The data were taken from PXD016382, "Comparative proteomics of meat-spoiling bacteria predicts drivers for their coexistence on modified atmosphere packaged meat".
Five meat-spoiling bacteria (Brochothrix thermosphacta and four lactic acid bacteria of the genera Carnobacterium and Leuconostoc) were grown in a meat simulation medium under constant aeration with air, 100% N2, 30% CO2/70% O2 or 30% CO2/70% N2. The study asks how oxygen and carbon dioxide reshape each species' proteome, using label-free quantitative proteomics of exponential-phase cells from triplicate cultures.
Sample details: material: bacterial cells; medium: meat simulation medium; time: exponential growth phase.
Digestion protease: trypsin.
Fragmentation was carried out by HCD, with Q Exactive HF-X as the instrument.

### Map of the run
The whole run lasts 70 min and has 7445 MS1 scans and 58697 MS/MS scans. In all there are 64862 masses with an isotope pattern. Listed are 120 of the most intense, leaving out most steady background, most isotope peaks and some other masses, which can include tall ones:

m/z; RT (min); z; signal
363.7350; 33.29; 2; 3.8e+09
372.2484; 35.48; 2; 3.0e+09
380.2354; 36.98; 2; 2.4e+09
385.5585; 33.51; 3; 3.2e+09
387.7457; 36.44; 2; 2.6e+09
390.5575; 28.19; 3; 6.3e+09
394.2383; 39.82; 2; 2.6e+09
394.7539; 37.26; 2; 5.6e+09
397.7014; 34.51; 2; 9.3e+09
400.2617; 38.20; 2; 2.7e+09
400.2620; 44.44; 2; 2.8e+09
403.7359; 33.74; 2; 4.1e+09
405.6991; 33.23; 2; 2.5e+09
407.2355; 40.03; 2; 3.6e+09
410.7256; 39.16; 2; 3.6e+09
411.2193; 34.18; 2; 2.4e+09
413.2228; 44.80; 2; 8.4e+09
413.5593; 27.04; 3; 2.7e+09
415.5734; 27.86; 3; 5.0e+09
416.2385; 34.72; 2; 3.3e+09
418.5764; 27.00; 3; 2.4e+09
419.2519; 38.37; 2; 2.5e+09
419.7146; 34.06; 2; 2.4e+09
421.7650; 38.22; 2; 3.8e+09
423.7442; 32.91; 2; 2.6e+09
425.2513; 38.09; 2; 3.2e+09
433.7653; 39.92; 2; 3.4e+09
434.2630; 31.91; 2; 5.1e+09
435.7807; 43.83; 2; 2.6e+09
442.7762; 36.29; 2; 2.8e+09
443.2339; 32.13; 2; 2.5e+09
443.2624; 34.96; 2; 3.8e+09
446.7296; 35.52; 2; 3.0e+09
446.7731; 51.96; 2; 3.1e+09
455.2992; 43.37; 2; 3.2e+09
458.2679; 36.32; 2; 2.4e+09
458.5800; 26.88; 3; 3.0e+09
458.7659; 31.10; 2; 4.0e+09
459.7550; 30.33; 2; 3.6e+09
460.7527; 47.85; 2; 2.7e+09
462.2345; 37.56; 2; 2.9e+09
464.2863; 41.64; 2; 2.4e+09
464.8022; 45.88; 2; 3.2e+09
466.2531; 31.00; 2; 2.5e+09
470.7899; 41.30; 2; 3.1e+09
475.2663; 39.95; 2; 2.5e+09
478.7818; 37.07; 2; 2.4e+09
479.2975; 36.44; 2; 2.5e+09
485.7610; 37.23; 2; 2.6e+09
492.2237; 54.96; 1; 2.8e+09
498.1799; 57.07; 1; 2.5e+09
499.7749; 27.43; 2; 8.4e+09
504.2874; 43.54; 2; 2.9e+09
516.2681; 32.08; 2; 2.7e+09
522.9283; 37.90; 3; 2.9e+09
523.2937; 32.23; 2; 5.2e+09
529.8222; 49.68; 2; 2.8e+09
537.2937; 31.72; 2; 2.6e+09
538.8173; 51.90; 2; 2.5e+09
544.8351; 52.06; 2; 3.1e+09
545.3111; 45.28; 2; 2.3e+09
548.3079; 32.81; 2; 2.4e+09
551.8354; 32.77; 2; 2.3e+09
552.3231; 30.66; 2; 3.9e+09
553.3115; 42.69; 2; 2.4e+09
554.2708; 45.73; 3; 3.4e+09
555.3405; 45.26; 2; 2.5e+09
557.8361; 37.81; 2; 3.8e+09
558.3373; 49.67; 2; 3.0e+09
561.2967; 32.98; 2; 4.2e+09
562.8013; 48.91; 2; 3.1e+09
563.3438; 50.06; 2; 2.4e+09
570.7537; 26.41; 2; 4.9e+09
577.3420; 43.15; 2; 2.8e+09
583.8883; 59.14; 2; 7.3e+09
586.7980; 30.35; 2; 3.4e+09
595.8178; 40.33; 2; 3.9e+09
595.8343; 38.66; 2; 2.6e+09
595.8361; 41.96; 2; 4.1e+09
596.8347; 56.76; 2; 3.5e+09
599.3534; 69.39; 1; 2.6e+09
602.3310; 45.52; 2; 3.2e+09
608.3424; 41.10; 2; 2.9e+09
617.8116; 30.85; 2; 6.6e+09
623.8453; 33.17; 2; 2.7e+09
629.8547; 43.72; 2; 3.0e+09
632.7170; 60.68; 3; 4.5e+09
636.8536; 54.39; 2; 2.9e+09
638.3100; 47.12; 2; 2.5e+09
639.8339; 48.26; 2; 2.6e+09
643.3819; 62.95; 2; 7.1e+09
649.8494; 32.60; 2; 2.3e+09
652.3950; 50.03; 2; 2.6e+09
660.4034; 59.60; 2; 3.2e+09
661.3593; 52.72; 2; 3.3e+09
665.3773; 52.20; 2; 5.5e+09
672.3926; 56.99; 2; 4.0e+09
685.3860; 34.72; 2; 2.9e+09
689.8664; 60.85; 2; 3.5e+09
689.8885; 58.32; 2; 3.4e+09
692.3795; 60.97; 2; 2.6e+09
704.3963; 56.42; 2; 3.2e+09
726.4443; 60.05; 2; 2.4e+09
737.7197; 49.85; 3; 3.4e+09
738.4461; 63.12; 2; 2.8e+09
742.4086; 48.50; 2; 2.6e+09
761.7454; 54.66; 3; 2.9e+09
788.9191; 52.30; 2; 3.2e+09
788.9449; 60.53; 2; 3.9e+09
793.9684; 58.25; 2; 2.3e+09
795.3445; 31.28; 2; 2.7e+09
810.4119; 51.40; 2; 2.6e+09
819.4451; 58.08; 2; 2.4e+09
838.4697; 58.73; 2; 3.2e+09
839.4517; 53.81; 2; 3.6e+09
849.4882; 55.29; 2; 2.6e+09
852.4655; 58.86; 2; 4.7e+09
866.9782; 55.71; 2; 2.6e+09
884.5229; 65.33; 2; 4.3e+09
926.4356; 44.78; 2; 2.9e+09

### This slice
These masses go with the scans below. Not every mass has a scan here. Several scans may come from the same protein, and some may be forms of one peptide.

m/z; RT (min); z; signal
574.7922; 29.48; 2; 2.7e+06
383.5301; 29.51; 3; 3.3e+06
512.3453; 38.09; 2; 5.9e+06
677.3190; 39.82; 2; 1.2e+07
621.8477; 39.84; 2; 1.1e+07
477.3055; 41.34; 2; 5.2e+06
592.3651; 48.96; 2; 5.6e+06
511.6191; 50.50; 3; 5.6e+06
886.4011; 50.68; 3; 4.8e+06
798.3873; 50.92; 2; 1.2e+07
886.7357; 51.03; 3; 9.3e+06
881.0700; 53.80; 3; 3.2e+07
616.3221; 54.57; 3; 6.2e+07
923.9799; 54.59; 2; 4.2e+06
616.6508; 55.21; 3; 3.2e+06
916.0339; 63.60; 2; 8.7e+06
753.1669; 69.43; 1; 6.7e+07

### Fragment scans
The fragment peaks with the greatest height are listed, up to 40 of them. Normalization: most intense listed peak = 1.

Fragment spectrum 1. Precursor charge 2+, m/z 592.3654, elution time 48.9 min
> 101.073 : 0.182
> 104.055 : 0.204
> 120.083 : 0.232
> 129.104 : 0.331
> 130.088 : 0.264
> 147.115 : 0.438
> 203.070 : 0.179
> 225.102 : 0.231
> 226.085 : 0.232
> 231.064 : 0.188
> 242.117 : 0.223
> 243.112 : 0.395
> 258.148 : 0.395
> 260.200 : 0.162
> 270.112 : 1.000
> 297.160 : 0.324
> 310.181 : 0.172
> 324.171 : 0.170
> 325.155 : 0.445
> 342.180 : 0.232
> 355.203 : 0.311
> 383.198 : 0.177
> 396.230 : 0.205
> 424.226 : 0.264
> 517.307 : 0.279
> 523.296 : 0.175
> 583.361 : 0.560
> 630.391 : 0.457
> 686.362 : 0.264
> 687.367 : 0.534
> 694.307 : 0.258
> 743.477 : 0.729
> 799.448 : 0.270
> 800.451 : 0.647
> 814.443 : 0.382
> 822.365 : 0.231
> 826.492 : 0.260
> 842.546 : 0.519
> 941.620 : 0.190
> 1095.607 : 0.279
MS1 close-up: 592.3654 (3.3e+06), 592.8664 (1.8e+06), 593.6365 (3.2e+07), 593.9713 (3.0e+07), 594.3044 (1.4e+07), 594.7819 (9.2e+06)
Top hit: QNVVLLEQIK, 99%
Assignments:
y_1 +K: 147.115
y_2 +I: 260.200
y_4 +EQ: 517.307
y_5 +L: 630.391
y_6 +L: 743.477
y_7 +V: 842.546
y_8 +V: 941.620
b_2 +QN: 243.112
b_3 +V: 342.180
y_1-H2O: 129.104
y_1-NH3: 130.088
b_2-H2O: 225.102
b_2-NH3: 226.085
b_3-H2O: 324.171
b_3-NH3: 325.155
b_4-NH3: 424.226
a_1: 101.073
p-H2O++: 583.361

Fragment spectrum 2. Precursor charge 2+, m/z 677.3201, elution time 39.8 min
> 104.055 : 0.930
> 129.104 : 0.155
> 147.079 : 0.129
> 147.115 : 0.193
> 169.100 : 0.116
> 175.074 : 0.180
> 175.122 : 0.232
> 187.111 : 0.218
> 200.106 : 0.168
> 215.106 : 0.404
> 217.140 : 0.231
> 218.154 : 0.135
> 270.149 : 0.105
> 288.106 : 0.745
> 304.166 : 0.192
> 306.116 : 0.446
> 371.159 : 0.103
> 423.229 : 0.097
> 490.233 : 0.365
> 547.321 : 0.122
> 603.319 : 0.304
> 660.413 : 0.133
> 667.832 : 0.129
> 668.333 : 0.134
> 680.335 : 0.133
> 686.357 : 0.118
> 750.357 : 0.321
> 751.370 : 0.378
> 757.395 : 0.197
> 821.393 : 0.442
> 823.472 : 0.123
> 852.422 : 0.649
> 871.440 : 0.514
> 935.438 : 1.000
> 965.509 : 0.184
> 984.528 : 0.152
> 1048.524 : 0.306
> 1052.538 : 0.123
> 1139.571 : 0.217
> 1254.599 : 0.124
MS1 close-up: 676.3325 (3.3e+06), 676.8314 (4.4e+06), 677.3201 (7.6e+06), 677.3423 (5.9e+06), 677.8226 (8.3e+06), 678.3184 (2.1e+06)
Top hit: SSMINAM[Oxidation]LGEER, 99%
Assignments:
y_1 +R: 175.122
y_2 +E: 304.166
y_4 +GE: 490.233
y_5 +L: 603.319
y_6 +M[Oxidation]: 750.357
y_7 +A: 821.393
y_8 +N: 935.438
y_9 +I: 1048.524
b_2 +SS: 175.074
b_3 +M: 306.116
y_6-CH4SO: 686.357
y_7-CH4SO: 757.395
y_8-CH4SO: 871.440
y_9-CH4SO: 984.528
b_3-H2O: 288.106
a_2: 147.079
imm. M: 104.055

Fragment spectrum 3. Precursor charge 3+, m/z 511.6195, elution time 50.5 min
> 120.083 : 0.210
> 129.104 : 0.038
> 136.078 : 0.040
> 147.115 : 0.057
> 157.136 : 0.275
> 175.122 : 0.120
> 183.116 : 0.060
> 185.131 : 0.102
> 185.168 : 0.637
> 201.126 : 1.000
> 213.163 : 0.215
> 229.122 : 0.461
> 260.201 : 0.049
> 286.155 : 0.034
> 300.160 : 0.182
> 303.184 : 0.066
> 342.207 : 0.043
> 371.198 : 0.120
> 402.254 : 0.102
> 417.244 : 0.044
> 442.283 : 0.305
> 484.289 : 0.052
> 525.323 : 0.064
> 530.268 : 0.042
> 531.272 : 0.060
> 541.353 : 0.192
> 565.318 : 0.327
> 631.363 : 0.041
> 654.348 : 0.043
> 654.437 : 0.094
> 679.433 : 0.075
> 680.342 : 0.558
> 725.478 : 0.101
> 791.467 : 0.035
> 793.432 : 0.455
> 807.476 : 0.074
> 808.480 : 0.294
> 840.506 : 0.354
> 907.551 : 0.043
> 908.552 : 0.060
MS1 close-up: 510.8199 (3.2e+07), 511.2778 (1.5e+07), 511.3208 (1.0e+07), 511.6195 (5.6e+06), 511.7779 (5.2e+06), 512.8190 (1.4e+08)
Top hit: IRDVFTFEGT[Dehydrated]PIR, 25%; alternatively IRDVFT[Dehydrated]FEGTPIR, 5%
Same sequence; the site is what is uncertain.
Assignments (best match):
y_1 +R: 175.122
y_5: 525.323
y_6 +E: 654.348
b_4: 484.289
b_5 +F: 631.363
imm. F: 120.083

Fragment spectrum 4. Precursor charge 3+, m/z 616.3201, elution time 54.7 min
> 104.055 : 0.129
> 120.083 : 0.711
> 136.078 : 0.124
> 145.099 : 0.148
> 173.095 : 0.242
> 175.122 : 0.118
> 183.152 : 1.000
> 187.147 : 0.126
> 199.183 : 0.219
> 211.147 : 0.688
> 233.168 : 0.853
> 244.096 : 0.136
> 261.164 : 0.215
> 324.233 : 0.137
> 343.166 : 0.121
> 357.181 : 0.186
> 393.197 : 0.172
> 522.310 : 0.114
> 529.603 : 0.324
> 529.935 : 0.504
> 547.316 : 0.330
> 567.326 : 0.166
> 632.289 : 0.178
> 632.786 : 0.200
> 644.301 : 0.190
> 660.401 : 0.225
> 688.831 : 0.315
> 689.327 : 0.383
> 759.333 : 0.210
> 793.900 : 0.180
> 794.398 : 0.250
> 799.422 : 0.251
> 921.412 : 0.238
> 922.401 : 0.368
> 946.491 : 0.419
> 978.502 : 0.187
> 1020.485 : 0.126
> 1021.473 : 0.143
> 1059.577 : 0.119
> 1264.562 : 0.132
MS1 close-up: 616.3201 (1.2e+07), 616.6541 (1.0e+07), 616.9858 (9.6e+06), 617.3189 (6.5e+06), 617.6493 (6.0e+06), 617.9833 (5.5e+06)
Top hit: LFPIINEVYNNHSMR, 99%
Assignments:
y_1 +R: 175.122
y_3 +SM: 393.197
y_5 +NH: 644.301
y_7 +YN: 921.412
y_8 +V: 1020.485
y_10++ +NE: 632.289
y_11++ +I: 688.831
y_13++ +PI: 793.900
y_13+++: 529.603
b_2 +LF: 261.164
a_2: 233.168
internal-PII: 324.233
internal-NEV: 343.166
internal-INE: 357.181
imm. M: 104.055
imm. F: 120.083
imm. Y: 136.078
y_13+++ iso1: 529.935
y_10++ iso1: 632.786
y_11++ iso1: 689.327
y_13++ iso1: 794.398
Further peaks fit a co-eluting peptide: TAIFNYLYAR, 2+, precursor 616.34. Ions: b_2 173.095, y_4 522.310, y_6 799.422, y_7 946.491, y_8 1059.577

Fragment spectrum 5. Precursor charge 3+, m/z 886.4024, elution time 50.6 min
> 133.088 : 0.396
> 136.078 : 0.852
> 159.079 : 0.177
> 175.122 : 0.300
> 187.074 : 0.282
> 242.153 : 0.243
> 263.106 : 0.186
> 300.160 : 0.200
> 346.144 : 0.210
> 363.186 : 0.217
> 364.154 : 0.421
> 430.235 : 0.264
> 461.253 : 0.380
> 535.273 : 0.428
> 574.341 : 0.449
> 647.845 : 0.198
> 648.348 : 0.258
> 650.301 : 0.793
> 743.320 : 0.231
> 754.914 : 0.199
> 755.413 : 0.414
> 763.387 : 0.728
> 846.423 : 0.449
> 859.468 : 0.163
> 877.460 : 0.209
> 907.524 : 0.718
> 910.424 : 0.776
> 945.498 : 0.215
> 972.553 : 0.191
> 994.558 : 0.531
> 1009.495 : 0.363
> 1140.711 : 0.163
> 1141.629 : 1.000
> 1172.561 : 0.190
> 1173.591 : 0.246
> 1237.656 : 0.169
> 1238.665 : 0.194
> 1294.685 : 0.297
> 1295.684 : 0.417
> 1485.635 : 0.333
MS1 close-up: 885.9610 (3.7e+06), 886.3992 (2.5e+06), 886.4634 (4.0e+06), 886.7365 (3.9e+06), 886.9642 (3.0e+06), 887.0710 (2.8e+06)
Top hit: DAIDTPHTFDDQEYVM[Oxidation]IDTAGMR, 90%
Assignments:
y_1 +R: 175.122
y_3 +GM: 363.186
y_5 +TA: 535.273
y_6 +D: 650.301
y_7 +I: 763.387
y_8 +M[Oxidation]: 910.424
y_9 +V: 1009.495
y_10 +Y: 1172.561
b_2 +DA: 187.074
b_3 +I: 300.160
b_13: 1485.635
b_13++: 743.320
y_8-CH4SO: 846.423
y_9-CH4SO: 945.498
a_2: 159.079
imm. Y: 136.078
Further peaks fit a co-eluting peptide: FDTLGGWSPHVLSAQR, 2+, precursor 885.96. Ions: b_2 263.106, b_3 364.154, y_4 461.253, y_5 574.341, y_8 907.524, y_9 994.558, y_11 1237.656, y_12 1294.685

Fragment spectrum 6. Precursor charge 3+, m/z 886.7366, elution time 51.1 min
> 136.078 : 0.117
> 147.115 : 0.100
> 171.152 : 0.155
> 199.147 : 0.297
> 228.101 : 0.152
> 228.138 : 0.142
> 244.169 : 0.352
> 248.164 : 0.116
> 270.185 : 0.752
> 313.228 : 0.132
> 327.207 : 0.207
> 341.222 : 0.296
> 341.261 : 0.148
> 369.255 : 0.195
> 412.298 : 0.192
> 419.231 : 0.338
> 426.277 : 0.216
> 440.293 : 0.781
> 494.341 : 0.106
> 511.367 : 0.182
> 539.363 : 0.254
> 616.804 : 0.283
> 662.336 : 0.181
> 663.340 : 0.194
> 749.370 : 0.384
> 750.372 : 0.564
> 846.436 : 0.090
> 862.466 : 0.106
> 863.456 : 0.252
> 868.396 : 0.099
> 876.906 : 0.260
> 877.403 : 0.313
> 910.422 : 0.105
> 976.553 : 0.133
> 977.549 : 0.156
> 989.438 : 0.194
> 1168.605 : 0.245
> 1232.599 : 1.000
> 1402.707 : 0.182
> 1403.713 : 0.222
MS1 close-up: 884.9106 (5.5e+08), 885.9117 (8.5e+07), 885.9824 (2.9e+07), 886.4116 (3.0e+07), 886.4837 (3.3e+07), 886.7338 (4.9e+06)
Top hit: DAIDTPHTFDDQEYVM[Oxidation]IDTAGMR at M+1, 25%; alternatively DAIDTPHTFDDQEYVMIDTAGM[Oxidation]R at M+1, 10%
Same sequence; the site is what is uncertain.
Assignments (best match):
y_8: 910.422
imm. Y: 136.078

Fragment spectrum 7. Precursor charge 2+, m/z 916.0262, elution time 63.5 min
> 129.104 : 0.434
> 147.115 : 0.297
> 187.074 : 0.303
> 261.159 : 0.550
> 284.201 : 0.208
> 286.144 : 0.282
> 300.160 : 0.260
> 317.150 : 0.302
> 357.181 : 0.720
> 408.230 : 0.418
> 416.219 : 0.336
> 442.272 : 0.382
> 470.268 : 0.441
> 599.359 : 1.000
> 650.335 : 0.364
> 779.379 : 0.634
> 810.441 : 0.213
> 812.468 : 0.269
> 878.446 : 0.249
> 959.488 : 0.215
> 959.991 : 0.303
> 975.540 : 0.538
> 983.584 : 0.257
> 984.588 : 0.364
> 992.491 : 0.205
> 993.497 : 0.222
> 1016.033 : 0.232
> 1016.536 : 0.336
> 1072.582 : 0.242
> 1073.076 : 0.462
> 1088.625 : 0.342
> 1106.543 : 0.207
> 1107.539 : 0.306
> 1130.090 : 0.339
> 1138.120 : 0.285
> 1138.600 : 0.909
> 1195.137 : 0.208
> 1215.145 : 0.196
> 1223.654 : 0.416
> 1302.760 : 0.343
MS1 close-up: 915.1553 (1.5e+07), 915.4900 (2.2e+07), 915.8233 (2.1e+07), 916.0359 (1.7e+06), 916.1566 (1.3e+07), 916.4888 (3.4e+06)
Top hit: TTNVLTLIYNVPNQLK, 90%
Assignments:
y_1 +K: 147.115
y_5: 599.359
y_7 +NV: 812.468
y_8 +Y: 975.540
y_9 +I: 1088.625
y_11 +TL: 1302.760
b_3 +TTN: 317.150
b_4 +V: 416.219
y_1-H2O: 129.104
Further peaks fit a co-eluting peptide: ADLGLMLLRPELSDLNNVENQFNK, 3+, precursor 915.16. Ions: b_2 187.074, y_2 261.159, b_3 300.160, b_4 357.181, y_3 408.230, b_5 470.268, y_5 650.335, y_6 779.379, y_7 878.446, b_9 983.584, y_8 992.491, y_9 1106.543

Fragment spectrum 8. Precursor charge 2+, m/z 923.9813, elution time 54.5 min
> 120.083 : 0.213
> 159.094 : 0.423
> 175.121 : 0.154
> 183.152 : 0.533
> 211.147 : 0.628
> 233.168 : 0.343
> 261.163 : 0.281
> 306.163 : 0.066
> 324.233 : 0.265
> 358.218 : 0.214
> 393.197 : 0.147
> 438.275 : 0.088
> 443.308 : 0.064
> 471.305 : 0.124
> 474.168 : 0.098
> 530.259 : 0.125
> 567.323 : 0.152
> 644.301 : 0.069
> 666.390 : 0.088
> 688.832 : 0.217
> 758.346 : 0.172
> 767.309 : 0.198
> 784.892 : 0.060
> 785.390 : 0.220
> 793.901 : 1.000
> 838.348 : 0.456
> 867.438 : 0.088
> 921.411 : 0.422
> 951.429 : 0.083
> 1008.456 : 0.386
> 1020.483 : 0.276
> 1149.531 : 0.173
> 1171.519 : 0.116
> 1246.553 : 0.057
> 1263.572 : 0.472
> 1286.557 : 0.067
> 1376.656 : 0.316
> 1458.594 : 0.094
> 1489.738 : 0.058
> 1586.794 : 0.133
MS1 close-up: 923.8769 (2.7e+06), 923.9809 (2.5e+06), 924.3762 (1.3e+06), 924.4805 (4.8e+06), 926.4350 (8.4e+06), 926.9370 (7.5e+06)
Same neutral mass as scan 4, in a different charge state and at about the same time. Recurring here: scan 4's b_2, y_1, y_3, y_5, y_7, y_8, y_11++ and y_13++.
Top hit: LFPIINEVYNNHSMR, 99%
Assignments:
y_1 +R: 175.121
y_2 +M: 306.163
y_3 +S: 393.197
y_4 +H: 530.259
y_5 +N: 644.301
y_6 +N: 758.346
y_7 +Y: 921.411
y_8 +V: 1020.483
y_9 +E: 1149.531
y_10 +N: 1263.572
y_11 +I: 1376.656
y_11++: 688.832
y_12 +I: 1489.738
y_13 +P: 1586.794
y_13++: 793.901
y_14++ +F: 867.438
b_2 +LF: 261.163
b_3 +P: 358.218
b_4 +I: 471.305
y_10-NH3: 1246.553
y_13-H2O++: 784.892
y_13-NH3++: 785.390
a_2: 233.168
a_4: 443.308
internal-PI-CO: 183.152
internal-PI: 211.147
internal-PII: 324.233
internal-PIIN: 438.275
internal-PIINE: 567.323
internal-PIINEV: 666.390
imm. F: 120.083

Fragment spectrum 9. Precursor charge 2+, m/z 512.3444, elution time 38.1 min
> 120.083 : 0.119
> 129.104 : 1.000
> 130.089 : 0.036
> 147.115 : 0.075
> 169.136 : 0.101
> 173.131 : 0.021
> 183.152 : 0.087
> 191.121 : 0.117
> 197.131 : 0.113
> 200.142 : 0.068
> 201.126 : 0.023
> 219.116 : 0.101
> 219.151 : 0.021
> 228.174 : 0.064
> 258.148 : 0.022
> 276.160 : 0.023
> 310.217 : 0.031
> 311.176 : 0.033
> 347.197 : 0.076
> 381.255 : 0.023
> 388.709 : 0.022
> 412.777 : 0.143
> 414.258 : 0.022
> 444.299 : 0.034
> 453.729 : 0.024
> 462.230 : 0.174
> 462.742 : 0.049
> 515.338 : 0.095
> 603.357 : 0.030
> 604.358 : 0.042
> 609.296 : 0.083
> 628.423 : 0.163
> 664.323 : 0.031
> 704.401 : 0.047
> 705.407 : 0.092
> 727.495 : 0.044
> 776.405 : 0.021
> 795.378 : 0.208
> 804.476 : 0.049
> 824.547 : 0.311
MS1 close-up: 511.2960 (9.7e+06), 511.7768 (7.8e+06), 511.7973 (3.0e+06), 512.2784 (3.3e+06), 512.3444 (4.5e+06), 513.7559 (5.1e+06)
Top hit: AKPVIAIVGR, 99%
Assignments:
y_4: 444.299
y_5 +A: 515.338
y_6 +I: 628.423
y_7 +V: 727.495
y_8 +P: 824.547
y_8++: 412.777
b_2 +AK: 200.142
internal-PVI: 310.217
internal-PVIA: 381.255

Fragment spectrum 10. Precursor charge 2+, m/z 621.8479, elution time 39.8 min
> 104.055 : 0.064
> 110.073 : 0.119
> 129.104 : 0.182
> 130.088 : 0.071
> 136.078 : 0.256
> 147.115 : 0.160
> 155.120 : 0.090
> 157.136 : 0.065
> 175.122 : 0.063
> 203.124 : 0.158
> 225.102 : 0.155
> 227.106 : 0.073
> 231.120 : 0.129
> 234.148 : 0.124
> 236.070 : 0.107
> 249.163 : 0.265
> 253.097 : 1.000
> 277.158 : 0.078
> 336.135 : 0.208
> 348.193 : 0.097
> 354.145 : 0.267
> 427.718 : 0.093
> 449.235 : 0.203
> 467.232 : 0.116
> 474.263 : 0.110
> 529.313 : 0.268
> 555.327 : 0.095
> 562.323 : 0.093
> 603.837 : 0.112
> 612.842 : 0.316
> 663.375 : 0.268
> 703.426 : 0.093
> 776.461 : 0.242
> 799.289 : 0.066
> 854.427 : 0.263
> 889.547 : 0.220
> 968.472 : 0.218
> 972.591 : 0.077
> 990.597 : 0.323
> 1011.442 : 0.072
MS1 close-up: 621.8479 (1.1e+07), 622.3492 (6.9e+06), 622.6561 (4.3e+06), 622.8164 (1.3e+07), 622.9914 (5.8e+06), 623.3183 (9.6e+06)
Top hit: DHTLITLTNSK, 99%
Assignments:
y_1 +K: 147.115
y_2 +S: 234.148
y_3 +N: 348.193
y_5 +LT: 562.323
y_6 +T: 663.375
y_7 +I: 776.461
y_8 +L: 889.547
y_9 +T: 990.597
b_2 +DH: 253.097
b_3 +T: 354.145
b_4 +L: 467.232
y_1-H2O: 129.104
y_1-NH3: 130.088
y_9-H2O: 972.591
y_10-H2O++: 555.327
b_3-H2O: 336.135
a_2: 225.102
p-H2O++: 612.842
imm. H: 110.073

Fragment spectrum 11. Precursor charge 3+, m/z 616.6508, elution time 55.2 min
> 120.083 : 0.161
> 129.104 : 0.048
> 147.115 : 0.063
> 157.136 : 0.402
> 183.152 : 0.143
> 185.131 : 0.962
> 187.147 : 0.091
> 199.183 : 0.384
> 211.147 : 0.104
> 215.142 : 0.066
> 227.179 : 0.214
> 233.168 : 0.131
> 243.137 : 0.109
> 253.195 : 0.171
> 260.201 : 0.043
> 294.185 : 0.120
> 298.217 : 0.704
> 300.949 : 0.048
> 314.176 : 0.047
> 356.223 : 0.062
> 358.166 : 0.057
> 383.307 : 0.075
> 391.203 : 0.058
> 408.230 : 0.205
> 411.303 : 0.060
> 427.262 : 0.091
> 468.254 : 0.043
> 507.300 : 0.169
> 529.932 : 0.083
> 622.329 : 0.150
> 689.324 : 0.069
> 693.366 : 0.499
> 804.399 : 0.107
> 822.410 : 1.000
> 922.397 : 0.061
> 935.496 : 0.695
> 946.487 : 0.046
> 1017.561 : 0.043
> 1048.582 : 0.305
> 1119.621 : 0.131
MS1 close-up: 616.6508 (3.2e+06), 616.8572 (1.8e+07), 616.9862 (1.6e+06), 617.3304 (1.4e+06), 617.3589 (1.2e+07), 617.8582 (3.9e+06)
Top hit: LFPIINEVYN[Deamidated]NHSMR, 15%; alternatively LFPIINEVYNN[Deamidated]HSMR, 15%
Same sequence; the site is what is uncertain.
Assignments (best match):
y_7: 922.397
y_11++: 689.324
a_2: 233.168
imm. F: 120.083

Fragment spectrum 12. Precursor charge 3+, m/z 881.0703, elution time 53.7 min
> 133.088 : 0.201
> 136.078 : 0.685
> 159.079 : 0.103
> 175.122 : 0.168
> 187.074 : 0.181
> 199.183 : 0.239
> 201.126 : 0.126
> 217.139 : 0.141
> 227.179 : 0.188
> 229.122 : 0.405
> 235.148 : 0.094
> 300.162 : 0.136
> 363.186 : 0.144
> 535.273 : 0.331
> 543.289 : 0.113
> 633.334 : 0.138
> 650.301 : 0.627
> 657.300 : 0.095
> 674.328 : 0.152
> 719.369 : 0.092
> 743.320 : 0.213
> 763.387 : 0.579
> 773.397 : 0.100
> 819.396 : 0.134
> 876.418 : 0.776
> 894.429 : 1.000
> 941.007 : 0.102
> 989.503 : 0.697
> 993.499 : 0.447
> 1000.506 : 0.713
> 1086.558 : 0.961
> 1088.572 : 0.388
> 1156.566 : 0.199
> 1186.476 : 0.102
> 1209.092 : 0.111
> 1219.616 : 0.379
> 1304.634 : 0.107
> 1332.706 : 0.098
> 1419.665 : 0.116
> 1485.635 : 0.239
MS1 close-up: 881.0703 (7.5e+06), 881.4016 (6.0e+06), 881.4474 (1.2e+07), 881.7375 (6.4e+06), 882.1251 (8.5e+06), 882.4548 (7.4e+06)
Compared with scan 5, the neutral mass is about 16.00 Da lighter. Shared peaks include scan 5's b_3, b_13, b_13++, y_1, y_3, y_5, y_6 and y_7. Shifted by that mass: that scan's y_8 to 894.429, y_9 to 993.499, y_10 to 1156.566.
Top hit: DAIDTPHTFDDQEYVMIDTAGMR, 90%
Assignments:
y_1 +R: 175.122
y_3 +GM: 363.186
y_5 +TA: 535.273
y_6 +D: 650.301
y_7 +I: 763.387
y_8 +M: 894.429
y_9 +V: 993.499
y_10 +Y: 1156.566
b_2 +DA: 187.074
b_3 +I: 300.162
b_13: 1485.635
b_13++: 743.320
y_8-H2O: 876.418
a_2: 159.079
internal-ID-CO: 201.126
internal-ID: 229.122
imm. Y: 136.078
Further peaks fit a co-eluting peptide: VNDTLMVIGADTDIER, 2+, precursor 881.45. Ions: b_5 543.289, y_5 633.334, b_6 674.328, b_7 773.397, y_7 819.396, y_9 989.503, y_10 1088.572, y_11 1219.616, y_12 1332.706

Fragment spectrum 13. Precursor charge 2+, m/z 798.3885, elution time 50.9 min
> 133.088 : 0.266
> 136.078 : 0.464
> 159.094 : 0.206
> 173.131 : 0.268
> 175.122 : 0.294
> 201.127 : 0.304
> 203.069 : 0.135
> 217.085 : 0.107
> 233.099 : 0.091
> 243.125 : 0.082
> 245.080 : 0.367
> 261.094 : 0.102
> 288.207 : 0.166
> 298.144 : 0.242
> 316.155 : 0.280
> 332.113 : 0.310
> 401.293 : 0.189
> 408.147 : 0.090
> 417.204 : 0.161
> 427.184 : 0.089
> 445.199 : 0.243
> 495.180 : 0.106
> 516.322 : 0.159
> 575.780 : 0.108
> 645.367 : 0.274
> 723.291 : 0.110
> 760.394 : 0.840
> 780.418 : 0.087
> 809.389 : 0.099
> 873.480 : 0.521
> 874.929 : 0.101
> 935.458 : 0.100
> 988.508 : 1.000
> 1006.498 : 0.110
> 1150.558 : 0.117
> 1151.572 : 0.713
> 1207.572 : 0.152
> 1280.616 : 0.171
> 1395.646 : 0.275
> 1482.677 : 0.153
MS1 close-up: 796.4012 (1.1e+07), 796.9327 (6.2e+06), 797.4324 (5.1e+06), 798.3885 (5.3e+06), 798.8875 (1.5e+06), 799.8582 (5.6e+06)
Top hit: LSDEYDIDEDIIR, 99%
Assignments:
y_1 +R: 175.122
y_2 +I: 288.207
y_3 +I: 401.293
y_4 +D: 516.322
y_5 +E: 645.367
y_6 +D: 760.394
y_7 +I: 873.480
y_8 +D: 988.508
y_9 +Y: 1151.572
y_10 +E: 1280.616
y_11 +D: 1395.646
y_12 +S: 1482.677
b_2 +LS: 201.127
b_3 +D: 316.155
b_4 +E: 445.199
b_6 +YD: 723.291
b_3-H2O: 298.144
b_4-H2O: 427.184
a_2: 173.131
a_4: 417.204
internal-SD: 203.069
internal-DE-CO: 217.085
internal-DE: 245.080
internal-SDE: 332.113
internal-DEY: 408.147
internal-SDEY: 495.180
imm. Y: 136.078

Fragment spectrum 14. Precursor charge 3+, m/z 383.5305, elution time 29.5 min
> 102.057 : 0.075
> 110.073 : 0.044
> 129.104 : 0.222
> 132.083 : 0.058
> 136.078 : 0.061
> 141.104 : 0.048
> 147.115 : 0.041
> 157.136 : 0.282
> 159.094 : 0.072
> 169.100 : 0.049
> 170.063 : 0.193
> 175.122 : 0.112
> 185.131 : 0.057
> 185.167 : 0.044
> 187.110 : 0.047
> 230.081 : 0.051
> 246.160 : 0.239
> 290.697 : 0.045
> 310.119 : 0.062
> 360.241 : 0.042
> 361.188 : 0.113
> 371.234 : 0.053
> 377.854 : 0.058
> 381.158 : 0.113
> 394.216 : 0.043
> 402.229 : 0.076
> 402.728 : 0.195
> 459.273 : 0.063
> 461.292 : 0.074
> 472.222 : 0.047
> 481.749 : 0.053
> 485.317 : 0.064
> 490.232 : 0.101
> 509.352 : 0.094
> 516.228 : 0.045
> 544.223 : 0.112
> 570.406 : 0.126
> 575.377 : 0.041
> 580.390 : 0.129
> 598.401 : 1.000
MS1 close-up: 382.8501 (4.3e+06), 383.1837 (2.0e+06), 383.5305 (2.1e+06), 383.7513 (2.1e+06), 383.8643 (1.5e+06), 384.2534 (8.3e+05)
Top hit: WDTLEKNDK, 90%
Assignments:
y_1 +K: 147.115
y_8++: 481.749
p-NH3+++: 377.854
imm. W: 159.094

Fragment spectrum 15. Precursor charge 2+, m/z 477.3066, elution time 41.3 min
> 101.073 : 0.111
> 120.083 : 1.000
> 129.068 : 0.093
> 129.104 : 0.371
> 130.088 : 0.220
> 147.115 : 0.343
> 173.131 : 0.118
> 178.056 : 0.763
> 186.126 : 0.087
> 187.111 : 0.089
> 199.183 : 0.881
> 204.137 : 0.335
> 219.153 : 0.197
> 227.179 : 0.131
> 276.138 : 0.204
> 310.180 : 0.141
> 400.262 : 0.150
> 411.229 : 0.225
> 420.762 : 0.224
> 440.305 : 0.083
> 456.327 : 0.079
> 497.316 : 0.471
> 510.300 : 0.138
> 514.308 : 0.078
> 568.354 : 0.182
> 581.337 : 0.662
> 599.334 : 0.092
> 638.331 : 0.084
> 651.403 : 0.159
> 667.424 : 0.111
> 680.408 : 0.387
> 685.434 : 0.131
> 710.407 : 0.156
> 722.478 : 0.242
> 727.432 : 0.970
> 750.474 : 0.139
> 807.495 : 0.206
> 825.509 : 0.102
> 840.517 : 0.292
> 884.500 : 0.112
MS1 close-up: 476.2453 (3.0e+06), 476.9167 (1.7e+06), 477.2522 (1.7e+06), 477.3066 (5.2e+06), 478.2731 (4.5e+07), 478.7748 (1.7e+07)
Top hit: IIGRPNVGK, 50%; alternatively LIGRPNVGK, 50%
The I/L forms fit the peaks equally well.
Assignments (best match):
y_1 +K: 147.115
y_2 +G: 204.137
y_5 +PNV: 514.308
y_7 +GR: 727.432
y_8 +I: 840.517
y_8++: 420.762
b_2 +II: 227.179
b_4 +GR: 440.305
b_6 +PN: 651.403
b_7 +V: 750.474
b_8 +G: 807.495
y_1-H2O: 129.104
y_1-NH3: 130.088
y_2-H2O: 186.126
y_2-NH3: 187.111
y_7-NH3: 710.407
a_2: 199.183
a_7: 722.478

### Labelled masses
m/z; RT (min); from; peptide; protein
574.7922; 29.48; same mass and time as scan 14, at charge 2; WDTLEKNDK; der
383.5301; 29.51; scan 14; WDTLEKNDK; der
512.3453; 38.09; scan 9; AKPVIAIVGR; der
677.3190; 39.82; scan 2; SSMINAM[Oxidation]LGEER; der
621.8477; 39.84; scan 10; DHTLITLTNSK; Magnesium transporter CorA (A0A1D2L4P8)
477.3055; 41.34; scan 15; IIGRPNVGK (I or L uncertain); der
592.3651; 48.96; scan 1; QNVVLLEQIK; Magnesium transporter CorA (A0A1D2L4P8)
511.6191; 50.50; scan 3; IRDVFTFEGT[Dehydrated]PIR (only a guess); der, if the peptide is right
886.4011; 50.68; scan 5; DAIDTPHTFDDQEYVM[Oxidation]IDTAGMR; der
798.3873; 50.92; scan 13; LSDEYDIDEDIIR; Magnesium transporter CorA (A0A1D2L4P8)
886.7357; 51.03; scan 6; DAIDTPHTFDDQEYVM[Oxidation]IDTAGMR at M+1 (only a guess); der, if the peptide is right
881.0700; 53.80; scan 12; DAIDTPHTFDDQEYVMIDTAGMR; der
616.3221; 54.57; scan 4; LFPIINEVYNNHSMR; der
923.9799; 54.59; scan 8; LFPIINEVYNNHSMR; der
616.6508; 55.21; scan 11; LFPIINEVYN[Deamidated]NHSMR (only a guess); der, if the peptide is right
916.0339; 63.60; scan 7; TTNVLTLIYNVPNQLK; Magnesium transporter CorA (A0A1D2L4P8)
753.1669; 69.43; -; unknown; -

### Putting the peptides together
- Scans 1, 7, 10 and 13: 4 peptides of Magnesium transporter CorA (CNY62_05600, A0A1D2L4P8). These scans cover residues 28-40, 56-71, 87-97 and 178-187 of its 302 residues.
- Scans 2, 4, 5, 8, 9, 12, 14 and 15: 6 peptides of GTPase Der (der, A0A1D2JX04). These scans cover residues 2-11, 180-200, 212-234, 296-304 and 339-353 of its 436 residues. Scans 3, 6 and 11 may belong here too.